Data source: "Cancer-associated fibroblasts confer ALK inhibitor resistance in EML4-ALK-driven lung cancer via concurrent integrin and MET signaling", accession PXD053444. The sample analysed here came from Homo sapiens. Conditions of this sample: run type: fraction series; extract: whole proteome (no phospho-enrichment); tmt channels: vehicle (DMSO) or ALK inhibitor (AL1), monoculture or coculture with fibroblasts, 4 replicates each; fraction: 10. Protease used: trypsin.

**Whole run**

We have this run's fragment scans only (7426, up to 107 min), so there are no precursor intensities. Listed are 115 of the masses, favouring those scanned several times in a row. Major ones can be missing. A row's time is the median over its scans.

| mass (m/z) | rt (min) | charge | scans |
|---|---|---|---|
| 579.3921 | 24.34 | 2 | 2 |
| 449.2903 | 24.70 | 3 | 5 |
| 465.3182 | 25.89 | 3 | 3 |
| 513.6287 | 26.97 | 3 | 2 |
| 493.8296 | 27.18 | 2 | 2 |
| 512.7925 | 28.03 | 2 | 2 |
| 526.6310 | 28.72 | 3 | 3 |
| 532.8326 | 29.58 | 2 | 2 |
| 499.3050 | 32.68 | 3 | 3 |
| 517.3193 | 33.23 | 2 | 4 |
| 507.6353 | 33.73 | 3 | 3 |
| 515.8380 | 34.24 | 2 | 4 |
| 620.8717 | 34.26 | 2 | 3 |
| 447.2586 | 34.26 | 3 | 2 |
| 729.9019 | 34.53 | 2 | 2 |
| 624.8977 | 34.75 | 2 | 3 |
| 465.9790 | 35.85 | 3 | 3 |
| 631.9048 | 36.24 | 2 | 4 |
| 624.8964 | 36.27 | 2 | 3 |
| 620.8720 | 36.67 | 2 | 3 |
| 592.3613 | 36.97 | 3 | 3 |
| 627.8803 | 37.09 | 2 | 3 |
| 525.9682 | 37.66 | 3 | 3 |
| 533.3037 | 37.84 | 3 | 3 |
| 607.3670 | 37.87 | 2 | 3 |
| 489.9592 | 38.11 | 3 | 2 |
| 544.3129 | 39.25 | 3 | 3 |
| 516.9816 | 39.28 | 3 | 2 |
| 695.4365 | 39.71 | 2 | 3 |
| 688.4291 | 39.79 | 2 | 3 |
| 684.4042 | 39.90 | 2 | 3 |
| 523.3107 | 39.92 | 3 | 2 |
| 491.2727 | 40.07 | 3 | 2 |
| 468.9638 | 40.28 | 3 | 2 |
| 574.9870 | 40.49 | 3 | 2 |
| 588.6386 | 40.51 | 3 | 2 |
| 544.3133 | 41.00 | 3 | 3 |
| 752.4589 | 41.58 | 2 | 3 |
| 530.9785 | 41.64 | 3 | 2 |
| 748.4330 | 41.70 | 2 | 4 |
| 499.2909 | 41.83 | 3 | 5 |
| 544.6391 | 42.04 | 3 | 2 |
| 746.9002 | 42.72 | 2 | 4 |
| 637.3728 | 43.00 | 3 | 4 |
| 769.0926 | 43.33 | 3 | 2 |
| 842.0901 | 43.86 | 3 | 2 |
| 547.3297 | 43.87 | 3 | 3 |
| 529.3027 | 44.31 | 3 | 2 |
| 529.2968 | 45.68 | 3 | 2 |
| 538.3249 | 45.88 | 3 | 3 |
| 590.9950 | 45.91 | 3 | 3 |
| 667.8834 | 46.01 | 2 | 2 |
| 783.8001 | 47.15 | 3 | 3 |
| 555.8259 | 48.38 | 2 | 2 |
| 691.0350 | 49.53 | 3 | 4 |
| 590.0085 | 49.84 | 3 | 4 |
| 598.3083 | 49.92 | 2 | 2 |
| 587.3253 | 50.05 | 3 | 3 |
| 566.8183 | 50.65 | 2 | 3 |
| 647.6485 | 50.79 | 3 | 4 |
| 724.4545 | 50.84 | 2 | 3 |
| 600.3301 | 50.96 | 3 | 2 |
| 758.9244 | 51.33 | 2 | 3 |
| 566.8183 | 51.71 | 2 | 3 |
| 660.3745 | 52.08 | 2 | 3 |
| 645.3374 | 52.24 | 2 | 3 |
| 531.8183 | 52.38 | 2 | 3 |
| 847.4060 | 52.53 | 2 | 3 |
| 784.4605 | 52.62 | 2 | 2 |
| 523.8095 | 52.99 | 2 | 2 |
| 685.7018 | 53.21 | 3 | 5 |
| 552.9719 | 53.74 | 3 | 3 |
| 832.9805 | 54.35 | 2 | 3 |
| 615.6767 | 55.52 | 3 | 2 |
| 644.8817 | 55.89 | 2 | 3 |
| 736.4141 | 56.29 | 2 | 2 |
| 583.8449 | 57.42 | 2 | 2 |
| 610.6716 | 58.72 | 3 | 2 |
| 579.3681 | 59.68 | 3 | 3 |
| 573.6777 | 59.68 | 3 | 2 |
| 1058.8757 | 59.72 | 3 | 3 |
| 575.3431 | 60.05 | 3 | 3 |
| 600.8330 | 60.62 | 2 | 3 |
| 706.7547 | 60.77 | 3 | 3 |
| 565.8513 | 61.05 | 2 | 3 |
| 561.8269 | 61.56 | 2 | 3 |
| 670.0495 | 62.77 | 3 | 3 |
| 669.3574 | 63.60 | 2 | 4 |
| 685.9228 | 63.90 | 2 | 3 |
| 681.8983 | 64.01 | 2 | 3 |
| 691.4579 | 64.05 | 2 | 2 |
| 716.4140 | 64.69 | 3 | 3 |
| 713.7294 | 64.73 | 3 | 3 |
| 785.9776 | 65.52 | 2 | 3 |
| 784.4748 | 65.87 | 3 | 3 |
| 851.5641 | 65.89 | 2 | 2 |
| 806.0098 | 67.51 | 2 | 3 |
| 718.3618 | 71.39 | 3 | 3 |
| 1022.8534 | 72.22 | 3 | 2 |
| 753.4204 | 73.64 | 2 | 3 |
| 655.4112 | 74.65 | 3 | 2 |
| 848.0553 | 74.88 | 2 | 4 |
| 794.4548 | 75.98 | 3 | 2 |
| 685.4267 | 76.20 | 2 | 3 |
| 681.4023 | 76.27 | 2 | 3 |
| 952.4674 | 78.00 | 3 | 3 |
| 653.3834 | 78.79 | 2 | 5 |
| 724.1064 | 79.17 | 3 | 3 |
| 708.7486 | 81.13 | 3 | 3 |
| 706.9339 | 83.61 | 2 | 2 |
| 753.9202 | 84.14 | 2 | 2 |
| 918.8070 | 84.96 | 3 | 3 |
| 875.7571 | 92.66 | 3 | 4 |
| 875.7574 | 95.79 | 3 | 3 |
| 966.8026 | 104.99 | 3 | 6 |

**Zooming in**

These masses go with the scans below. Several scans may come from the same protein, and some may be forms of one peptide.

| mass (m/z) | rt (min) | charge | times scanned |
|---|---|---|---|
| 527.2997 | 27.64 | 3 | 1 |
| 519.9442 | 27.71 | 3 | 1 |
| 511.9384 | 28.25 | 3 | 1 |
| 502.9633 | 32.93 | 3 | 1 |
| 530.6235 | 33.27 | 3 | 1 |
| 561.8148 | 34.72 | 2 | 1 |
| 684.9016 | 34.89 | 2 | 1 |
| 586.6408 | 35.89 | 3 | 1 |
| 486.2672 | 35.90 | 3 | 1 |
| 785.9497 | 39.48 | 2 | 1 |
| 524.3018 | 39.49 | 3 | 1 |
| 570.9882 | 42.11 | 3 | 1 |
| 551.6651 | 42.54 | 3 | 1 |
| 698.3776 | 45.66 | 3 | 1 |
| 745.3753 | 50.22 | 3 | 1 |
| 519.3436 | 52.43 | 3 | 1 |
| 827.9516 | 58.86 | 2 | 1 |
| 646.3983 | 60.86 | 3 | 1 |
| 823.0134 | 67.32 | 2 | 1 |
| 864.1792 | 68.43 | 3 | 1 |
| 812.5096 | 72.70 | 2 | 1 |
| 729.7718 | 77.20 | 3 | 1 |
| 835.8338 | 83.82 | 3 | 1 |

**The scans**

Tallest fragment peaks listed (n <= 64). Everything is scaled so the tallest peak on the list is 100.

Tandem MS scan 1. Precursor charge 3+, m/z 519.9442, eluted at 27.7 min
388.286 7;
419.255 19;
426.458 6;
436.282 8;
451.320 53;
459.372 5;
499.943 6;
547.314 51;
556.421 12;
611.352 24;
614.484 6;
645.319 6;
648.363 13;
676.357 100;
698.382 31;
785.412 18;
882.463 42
Peptide: [TMTpro]-NQEPSSC[Carbamidomethyl]K[TMTpro]
ID confidence: confident, 99%
Source protein: PSME3-interacting protein (PSME3IP1, Q9GZU8)
Ions assigned: 419.255 -> b1, 451.320 -> y1, 547.314 -> b2, 611.352 -> y2, 648.363 -> a3, 676.357 -> b3, 698.382 -> y3, 785.412 -> y4, 882.463 -> y5

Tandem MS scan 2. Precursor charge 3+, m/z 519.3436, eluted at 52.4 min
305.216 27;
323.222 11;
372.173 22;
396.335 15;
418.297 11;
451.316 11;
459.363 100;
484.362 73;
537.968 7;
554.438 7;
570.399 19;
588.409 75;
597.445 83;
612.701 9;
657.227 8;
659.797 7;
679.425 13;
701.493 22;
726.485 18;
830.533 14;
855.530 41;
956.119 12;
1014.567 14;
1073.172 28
Peptide: no reliable match

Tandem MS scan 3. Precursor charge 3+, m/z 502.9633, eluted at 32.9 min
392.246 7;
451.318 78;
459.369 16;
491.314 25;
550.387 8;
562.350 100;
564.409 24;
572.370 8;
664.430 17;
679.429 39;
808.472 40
Peptide: [TMTpro]-SVAHEDIK[TMTpro]
ID confidence: confident, 99%
Source protein: Tyrosine-protein phosphatase non-receptor type 23 (PTPN23, Q9H3S7)
Ions assigned: 392.246 -> b1, 451.318 -> y1, 491.314 -> b2, 562.350 -> b3, 679.429 -> y3, 808.472 -> y4

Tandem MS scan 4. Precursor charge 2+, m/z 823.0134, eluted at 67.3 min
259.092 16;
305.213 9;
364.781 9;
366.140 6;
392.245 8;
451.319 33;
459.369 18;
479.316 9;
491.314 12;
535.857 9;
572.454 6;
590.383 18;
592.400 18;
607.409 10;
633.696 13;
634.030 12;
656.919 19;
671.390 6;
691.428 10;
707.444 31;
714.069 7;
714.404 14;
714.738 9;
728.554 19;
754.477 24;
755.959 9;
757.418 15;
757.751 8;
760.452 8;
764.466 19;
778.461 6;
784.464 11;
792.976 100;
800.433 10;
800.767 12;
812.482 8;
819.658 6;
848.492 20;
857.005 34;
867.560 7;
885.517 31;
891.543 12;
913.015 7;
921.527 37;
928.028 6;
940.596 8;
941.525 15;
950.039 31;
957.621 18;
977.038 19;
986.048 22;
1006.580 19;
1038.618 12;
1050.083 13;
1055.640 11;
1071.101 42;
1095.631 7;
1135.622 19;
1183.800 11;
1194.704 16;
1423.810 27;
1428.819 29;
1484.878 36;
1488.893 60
Peptide: [TMTpro]-SVVTSIFGVK[TMTpro]
ID confidence: confident, 99%
Source protein: Isoleucine--tRNA ligase, cytoplasmic (IARS1, P41252)
Ions assigned: 305.213 -> whole tag, 392.245 -> b1, 451.319 -> y1, 491.314 -> b2, 590.383 -> b3, 607.409 -> y3, 691.428 -> b4, 754.477 -> y4, 760.452 -> b5-H2O, 778.461 -> b5, 867.560 -> y5, 891.543 -> b6, 1038.618 -> b7, 1055.640 -> y7, 1095.631 -> b8, 1194.704 -> b9

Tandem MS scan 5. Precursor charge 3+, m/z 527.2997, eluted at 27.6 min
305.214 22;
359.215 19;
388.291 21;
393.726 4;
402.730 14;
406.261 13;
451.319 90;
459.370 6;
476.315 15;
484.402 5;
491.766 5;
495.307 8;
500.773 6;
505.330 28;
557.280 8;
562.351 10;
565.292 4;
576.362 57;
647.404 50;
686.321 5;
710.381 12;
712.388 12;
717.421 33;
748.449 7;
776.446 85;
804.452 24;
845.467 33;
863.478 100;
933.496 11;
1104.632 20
Peptide: [TMTpro]-TVAAESHEK[TMTpro]
ID confidence: confident, 99%
Source protein: Unconventional myosin-IXb (MYO9B, Q13459)
Ions assigned: 305.214 -> whole tag, 359.215 -> y3^2, 393.726 -> y4-H2O^2, 402.730 -> y4^2, 406.261 -> b1, 451.319 -> y1, 491.766 -> b7-H2O^2, 500.773 -> b7^2, 505.330 -> b2, 562.351 -> y2-H2O, 565.292 -> b8^2, 576.362 -> b3, 647.404 -> b4, 717.421 -> y3, 748.449 -> a5, 776.446 -> b5, 804.452 -> y4, 845.467 -> b6-H2O, 863.478 -> b6, 933.496 -> y5

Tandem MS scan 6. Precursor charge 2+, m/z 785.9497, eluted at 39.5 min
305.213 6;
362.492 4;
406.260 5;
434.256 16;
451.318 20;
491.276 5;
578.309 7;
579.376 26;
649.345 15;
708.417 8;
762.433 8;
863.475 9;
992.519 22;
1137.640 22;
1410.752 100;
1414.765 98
Peptide: [TMTpro]-EGSALTEGAK[TMTpro]
ID confidence: confident, 99%
Source protein: Band 4.1-like protein 3 (EPB41L3, Q9Y2J2)
Ions assigned: 305.213 -> whole tag, 406.260 -> a1, 434.256 -> b1, 451.318 -> y1, 491.276 -> b2, 578.309 -> b3, 579.376 -> y3, 649.345 -> b4, 708.417 -> y4, 762.433 -> b5, 863.475 -> b6, 992.519 -> b7, 1137.640 -> y9

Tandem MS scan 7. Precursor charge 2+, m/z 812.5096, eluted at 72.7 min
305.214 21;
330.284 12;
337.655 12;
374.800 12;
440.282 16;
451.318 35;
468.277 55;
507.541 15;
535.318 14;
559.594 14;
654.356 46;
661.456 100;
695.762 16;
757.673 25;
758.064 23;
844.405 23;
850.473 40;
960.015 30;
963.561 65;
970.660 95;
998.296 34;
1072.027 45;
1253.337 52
Peptide: [TMTpro]-YWPVIPLK[TMTpro]
ID confidence: confident, 98%
Source protein: Gem-associated protein 8 (GEMIN8, Q9NWZ8)
Ions assigned: 305.214 -> whole tag, 440.282 -> a1, 451.318 -> y1, 468.277 -> b1, 654.356 -> b2, 661.456 -> y3, 850.473 -> b4, 963.561 -> b5, 970.660 -> y6

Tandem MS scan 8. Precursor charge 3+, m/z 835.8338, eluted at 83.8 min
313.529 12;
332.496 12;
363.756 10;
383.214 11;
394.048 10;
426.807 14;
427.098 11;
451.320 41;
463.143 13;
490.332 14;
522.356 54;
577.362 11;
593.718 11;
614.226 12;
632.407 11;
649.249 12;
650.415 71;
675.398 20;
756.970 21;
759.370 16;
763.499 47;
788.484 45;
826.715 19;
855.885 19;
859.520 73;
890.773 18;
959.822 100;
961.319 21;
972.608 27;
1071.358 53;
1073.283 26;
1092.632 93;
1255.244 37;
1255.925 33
Peptide: [TMTpro]-VEAALALQSLISNQIQAK[TMTpro]
ID confidence: confident, 99%
Source protein: Importin-8 (IPO8, O15397)
Ions assigned: 451.320 -> y1, 522.356 -> y2, 632.407 -> y3-H2O, 650.415 -> y3, 675.398 -> b4, 763.499 -> y4, 788.484 -> b5, 859.520 -> b6, 972.608 -> b7, 1092.632 -> y7

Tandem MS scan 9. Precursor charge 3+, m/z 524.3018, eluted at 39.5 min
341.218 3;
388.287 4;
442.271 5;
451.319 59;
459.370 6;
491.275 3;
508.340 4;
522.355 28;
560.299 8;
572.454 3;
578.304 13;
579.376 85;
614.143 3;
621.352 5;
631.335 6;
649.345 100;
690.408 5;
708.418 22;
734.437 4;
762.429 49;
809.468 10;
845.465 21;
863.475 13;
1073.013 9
The same neutral mass as scan 6, at another charge and at about the same time. Recurring here: scan 6's b2, b3, b4, b5, b6, y1, y3 and y4.
Peptide: [TMTpro]-EGSALTEGAK[TMTpro]
ID confidence: confident, 99%
Source protein: Band 4.1-like protein 3 (EPB41L3, Q9Y2J2)
Ions assigned: 451.319 -> y1, 491.275 -> b2, 522.355 -> y2, 560.299 -> b3-H2O, 578.304 -> b3, 579.376 -> y3, 621.352 -> a4, 631.335 -> b4-H2O, 649.345 -> b4, 690.408 -> y4-H2O, 708.418 -> y4, 734.437 -> a5, 762.429 -> b5, 809.468 -> y5, 845.465 -> b6-H2O, 863.475 -> b6

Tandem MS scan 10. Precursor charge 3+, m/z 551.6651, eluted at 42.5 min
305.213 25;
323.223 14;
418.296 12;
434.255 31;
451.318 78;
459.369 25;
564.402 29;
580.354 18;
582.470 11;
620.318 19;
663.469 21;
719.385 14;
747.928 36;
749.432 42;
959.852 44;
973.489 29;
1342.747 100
Peptide: [TMTpro]-EEGVRDVLK[TMTpro]
ID confidence: fairly confident, 95%
Source protein: Isoleucine--tRNA ligase, cytoplasmic (IARS1, P41252)
Ions assigned: 305.213 -> whole tag, 434.255 -> b1, 451.318 -> y1, 564.402 -> y2, 620.318 -> b3, 663.469 -> y3, 719.385 -> b4, 973.489 -> b6-NH3

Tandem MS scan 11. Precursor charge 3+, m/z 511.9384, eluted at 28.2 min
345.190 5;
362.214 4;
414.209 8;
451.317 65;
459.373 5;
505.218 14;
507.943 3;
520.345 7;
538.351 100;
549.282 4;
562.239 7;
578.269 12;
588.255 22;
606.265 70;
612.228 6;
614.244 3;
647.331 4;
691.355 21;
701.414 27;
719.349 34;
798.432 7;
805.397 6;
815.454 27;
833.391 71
Peptide: RSTC[Carbamidomethyl]TINYSK[TMTpro]
ID confidence: confident, 99%
Source protein: Alpha-aminoadipic semialdehyde dehydrogenase (ALDH7A1, P49419)
Ions assigned: 345.190 -> b3, 451.317 -> y1, 505.218 -> b4, 520.345 -> y2-H2O, 538.351 -> y2, 578.269 -> a5, 588.255 -> b5-H2O, 606.265 -> b5, 691.355 -> a6, 701.414 -> y3, 719.349 -> b6, 798.432 -> y4-NH3, 805.397 -> a7, 815.454 -> y4, 833.391 -> b7

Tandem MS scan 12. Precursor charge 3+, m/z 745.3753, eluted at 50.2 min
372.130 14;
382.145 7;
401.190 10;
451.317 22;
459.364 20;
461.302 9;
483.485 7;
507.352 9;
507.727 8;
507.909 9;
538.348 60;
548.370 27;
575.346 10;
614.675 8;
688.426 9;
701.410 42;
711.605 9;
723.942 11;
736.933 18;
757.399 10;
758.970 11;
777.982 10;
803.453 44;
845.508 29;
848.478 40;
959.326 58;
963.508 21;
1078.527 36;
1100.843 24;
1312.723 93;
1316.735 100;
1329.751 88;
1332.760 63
Peptide: [TMTpro]-GVNLDHTDDDFYSK[TMTpro]
ID confidence: confident, 99%
Source protein: G protein-coupled receptor kinase 5 (GRK5, P34947)
Ions assigned: 451.317 -> y1, 461.302 -> b2, 538.348 -> y2, 575.346 -> b3, 688.426 -> b4, 701.410 -> y3, 803.453 -> b5, 848.478 -> y4, 963.508 -> y5, 1078.527 -> y6

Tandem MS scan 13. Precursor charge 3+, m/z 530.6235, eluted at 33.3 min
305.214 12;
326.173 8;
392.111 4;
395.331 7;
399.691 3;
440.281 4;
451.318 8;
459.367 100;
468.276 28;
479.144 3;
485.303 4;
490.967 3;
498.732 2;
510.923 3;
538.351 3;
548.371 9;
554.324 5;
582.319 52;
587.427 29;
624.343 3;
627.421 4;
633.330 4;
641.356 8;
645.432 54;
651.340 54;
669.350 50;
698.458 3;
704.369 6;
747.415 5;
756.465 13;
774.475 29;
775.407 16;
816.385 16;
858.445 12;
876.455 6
Peptide: no reliable match

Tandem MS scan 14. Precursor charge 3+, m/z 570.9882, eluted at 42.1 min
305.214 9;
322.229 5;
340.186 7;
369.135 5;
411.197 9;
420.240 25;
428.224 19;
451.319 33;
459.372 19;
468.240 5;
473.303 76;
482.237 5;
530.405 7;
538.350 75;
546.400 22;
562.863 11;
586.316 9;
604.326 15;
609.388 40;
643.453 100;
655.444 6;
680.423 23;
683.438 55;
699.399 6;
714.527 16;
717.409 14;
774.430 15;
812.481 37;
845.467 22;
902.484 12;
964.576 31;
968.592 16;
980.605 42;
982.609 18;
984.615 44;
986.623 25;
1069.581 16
Peptide: [TMTpro]-DPSLGAGEAASK[TMTpro]
ID confidence: confident, 99%
Source protein: A-kinase anchor protein 12 (AKAP12, Q02952)
Ions assigned: 305.214 -> whole tag, 420.240 -> b1, 451.319 -> y1, 538.350 -> y2, 586.316 -> b3-H2O, 604.326 -> b3, 609.388 -> y3, 680.423 -> y4, 699.399 -> b4-H2O, 717.409 -> b4, 774.430 -> b5, 845.467 -> b6, 902.484 -> b7

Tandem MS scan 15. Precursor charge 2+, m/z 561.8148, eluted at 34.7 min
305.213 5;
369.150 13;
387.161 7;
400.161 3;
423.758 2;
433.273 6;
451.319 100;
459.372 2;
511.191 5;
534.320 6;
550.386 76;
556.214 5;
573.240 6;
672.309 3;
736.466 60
Peptide: NGSQWVK[TMTpro]
ID confidence: fairly confident, 90%
Source protein: Actin-related protein 2/3 complex subunit 1A (ARPC1A, Q92747)
Ions assigned: 305.213 -> whole tag, 369.150 -> b4-H2O, 387.161 -> b4, 451.319 -> y1, 550.386 -> y2, 556.214 -> b5-NH3, 573.240 -> b5, 672.309 -> b6, 736.466 -> y3

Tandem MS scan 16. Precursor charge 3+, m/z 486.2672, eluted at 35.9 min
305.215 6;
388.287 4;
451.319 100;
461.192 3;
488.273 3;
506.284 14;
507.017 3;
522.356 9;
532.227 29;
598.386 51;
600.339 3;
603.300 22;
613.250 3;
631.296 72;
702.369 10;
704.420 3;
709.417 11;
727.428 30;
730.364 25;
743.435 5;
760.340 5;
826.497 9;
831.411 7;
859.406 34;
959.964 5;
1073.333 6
Peptide: SRGC[Carbamidomethyl]AVVEFK[TMTpro]
ID confidence: confident, 99%
Source protein: Heterogeneous nuclear ribonucleoprotein M (HNRNPM, P52272)
Ions assigned: 305.215 -> whole tag, 451.319 -> y1, 461.192 -> b4, 532.227 -> b5, 598.386 -> y2, 603.300 -> a6, 631.296 -> b6, 702.369 -> a7, 709.417 -> y3-H2O, 727.428 -> y3, 730.364 -> b7, 826.497 -> y4, 831.411 -> a8, 859.406 -> b8

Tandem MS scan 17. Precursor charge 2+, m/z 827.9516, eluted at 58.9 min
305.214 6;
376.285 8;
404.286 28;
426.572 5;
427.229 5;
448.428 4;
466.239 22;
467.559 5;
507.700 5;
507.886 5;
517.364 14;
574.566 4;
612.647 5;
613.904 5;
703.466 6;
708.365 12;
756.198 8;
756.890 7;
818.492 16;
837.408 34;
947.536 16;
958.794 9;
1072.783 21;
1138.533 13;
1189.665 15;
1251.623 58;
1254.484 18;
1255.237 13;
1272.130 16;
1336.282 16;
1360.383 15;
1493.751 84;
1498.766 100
Peptide: [TMTpro]-VISVDELEYRQ
ID confidence: confident, 99%
Source protein: Eukaryotic translation initiation factor 4E transporter (EIF4ENIF1, Q9NRA8)
Ions assigned: 305.214 -> whole tag, 376.285 -> a1, 404.286 -> b1, 466.239 -> y3, 517.364 -> b2, 703.466 -> b4, 708.365 -> y5, 818.492 -> b5, 837.408 -> y6, 947.536 -> b6, 1138.533 -> y9, 1189.665 -> b8, 1251.623 -> y10

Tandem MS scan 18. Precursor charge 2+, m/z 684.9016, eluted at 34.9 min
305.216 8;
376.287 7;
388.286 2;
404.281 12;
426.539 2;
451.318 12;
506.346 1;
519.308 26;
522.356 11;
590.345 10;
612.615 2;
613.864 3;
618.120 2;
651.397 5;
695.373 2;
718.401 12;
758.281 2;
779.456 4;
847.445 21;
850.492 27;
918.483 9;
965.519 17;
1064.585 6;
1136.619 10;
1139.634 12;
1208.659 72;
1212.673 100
Peptide: [TMTpro]-VDAQEAK[TMTpro]
ID confidence: confident, 99%
Source protein: A-kinase anchor protein 12 (AKAP12, Q02952)
Ions assigned: 305.216 -> whole tag, 376.287 -> a1, 404.281 -> b1, 451.318 -> y1, 519.308 -> b2, 522.356 -> y2, 590.345 -> b3, 651.397 -> y3, 718.401 -> b4, 779.456 -> y4, 847.445 -> b5, 850.492 -> y5, 918.483 -> b6, 965.519 -> y6

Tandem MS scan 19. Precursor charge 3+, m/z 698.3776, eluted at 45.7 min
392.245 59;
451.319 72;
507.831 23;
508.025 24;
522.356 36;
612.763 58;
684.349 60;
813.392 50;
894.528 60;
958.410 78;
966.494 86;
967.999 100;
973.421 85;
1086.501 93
Peptide: [TMTpro]-SYEEC[Carbamidomethyl]IIESRAK[TMTpro]
ID confidence: confident, 99%
Source protein: Cation-independent mannose-6-phosphate receptor (IGF2R, P11717)
Ions assigned: 392.245 -> b1, 451.319 -> y1, 522.356 -> y2, 684.349 -> b3, 813.392 -> b4, 894.528 -> y5, 973.421 -> b5, 1086.501 -> b6

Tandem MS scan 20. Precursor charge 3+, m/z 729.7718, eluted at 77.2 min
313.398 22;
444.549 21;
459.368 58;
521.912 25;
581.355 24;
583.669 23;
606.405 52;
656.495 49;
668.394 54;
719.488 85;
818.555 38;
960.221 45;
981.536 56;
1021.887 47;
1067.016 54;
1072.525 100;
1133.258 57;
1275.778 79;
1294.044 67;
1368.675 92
Peptide: no peptide assigned

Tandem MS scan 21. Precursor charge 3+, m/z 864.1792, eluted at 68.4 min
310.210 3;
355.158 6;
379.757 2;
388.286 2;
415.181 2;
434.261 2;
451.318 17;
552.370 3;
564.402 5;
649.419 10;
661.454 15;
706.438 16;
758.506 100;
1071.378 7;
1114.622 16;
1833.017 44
Peptide: [TMTpro]-ELRASTNAMLISAGLPPLK[TMTpro]
ID confidence: fairly confident, 90%
Source protein: ATP-dependent RNA helicase DHX15 (DHX15, O43143)
Ions assigned: 379.757 -> y4^2, 451.318 -> y1, 564.402 -> y2, 661.454 -> y3, 758.506 -> y4, 1833.017 -> b15

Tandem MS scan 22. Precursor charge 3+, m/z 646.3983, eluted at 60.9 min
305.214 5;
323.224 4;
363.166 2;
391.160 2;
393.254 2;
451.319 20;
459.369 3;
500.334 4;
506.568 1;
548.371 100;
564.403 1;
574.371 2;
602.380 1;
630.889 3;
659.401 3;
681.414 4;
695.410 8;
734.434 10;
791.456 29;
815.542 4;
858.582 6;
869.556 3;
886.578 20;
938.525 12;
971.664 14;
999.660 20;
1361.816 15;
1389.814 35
Peptide: [TMTpro]-RGLALALFGGEPK[TMTpro]
ID confidence: confident, 99%
Source protein: DNA replication licensing factor MCM2 (MCM2, P49736)
Ions assigned: 305.214 -> whole tag, 391.160 -> int FGGE, 451.319 -> y1, 500.334 -> b7^2, 548.371 -> y2, 602.380 -> b9^2, 630.889 -> b10^2, 659.401 -> y3-H2O, 695.410 -> b11^2, 734.434 -> y4, 791.456 -> y5, 815.542 -> b5, 858.582 -> a6, 869.556 -> b6-NH3, 886.578 -> b6, 938.525 -> y6, 971.664 -> a7, 999.660 -> b7, 1361.816 -> a11, 1389.814 -> b11

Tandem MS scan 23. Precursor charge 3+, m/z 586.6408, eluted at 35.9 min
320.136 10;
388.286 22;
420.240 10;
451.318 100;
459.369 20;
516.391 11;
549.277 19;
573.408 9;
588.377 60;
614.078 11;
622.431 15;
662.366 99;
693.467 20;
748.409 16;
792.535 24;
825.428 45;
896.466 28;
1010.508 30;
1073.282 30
Peptide: [TMTpro]-DEIYANC[Carbamidomethyl]HK[TMTpro]
ID confidence: confident, 99%
Source protein: Cullin-7 (CUL7, Q14999)
Ions assigned: 420.240 -> b1, 451.318 -> y1, 549.277 -> b2, 588.377 -> y2, 662.366 -> b3, 748.409 -> y3, 825.428 -> b4, 896.466 -> b5, 1010.508 -> b6

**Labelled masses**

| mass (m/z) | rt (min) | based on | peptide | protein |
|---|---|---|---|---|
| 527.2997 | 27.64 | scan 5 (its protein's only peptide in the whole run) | [TMTpro]-TVAAESHEK[TMTpro] | MYO9B (rests on one peptide) |
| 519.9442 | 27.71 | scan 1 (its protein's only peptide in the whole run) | [TMTpro]-NQEPSSC[Carbamidomethyl]K[TMTpro] | PSME3IP1 (rests on one peptide) |
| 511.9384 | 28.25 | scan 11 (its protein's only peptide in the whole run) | RSTC[Carbamidomethyl]TINYSK[TMTpro] | ALDH7A1 (rests on one peptide) |
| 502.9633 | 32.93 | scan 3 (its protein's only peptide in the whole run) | [TMTpro]-SVAHEDIK[TMTpro] | PTPN23 (rests on one peptide) |
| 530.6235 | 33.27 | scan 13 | unknown | - |
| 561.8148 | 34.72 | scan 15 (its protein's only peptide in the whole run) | NGSQWVK[TMTpro] | ARPC1A (rests on one peptide) |
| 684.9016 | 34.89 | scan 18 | [TMTpro]-VDAQEAK[TMTpro] | AKAP12 |
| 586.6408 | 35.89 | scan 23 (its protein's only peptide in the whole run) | [TMTpro]-DEIYANC[Carbamidomethyl]HK[TMTpro] | CUL7 (rests on one peptide) |
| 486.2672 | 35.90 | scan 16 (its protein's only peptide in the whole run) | SRGC[Carbamidomethyl]AVVEFK[TMTpro] | HNRNPM (rests on one peptide) |
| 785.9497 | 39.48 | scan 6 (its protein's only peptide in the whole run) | [TMTpro]-EGSALTEGAK[TMTpro] | EPB41L3 (rests on one peptide) |
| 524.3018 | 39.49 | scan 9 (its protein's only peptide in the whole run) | [TMTpro]-EGSALTEGAK[TMTpro] | EPB41L3 (rests on one peptide) |
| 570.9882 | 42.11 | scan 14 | [TMTpro]-DPSLGAGEAASK[TMTpro] | AKAP12 |
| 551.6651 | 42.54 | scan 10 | [TMTpro]-EEGVRDVLK[TMTpro] | IARS1 |
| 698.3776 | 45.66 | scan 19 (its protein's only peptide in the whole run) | [TMTpro]-SYEEC[Carbamidomethyl]IIESRAK[TMTpro] | IGF2R (rests on one peptide) |
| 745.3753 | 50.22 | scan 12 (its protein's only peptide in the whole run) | [TMTpro]-GVNLDHTDDDFYSK[TMTpro] | GRK5 (rests on one peptide) |
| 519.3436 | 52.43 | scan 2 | unknown | - |
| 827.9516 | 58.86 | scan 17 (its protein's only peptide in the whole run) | [TMTpro]-VISVDELEYRQ | EIF4ENIF1 (rests on one peptide) |
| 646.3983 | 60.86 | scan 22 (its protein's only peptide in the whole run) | [TMTpro]-RGLALALFGGEPK[TMTpro] | MCM2 (rests on one peptide) |
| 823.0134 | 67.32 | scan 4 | [TMTpro]-SVVTSIFGVK[TMTpro] | IARS1 |
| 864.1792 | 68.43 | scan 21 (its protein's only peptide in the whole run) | [TMTpro]-ELRASTNAMLISAGLPPLK[TMTpro] | DHX15 (rests on one peptide) |
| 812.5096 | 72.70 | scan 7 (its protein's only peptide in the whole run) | [TMTpro]-YWPVIPLK[TMTpro] | GEMIN8 (rests on one peptide) |
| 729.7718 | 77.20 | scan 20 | unknown | - |
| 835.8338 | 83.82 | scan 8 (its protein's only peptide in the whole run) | [TMTpro]-VEAALALQSLISNQIQAK[TMTpro] | IPO8 (rests on one peptide) |

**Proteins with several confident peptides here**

- Scans 4 and 10: 2 peptides of Isoleucine--tRNA ligase, cytoplasmic (IARS1, P41252). These scans cover residues 642-650 and 1116-1125 of its 1262 residues.
- Scans 14 and 18: 2 peptides of A-kinase anchor protein 12 (AKAP12, Q02952). These scans cover residues 217-228 and 1096-1102 of its 1782 residues.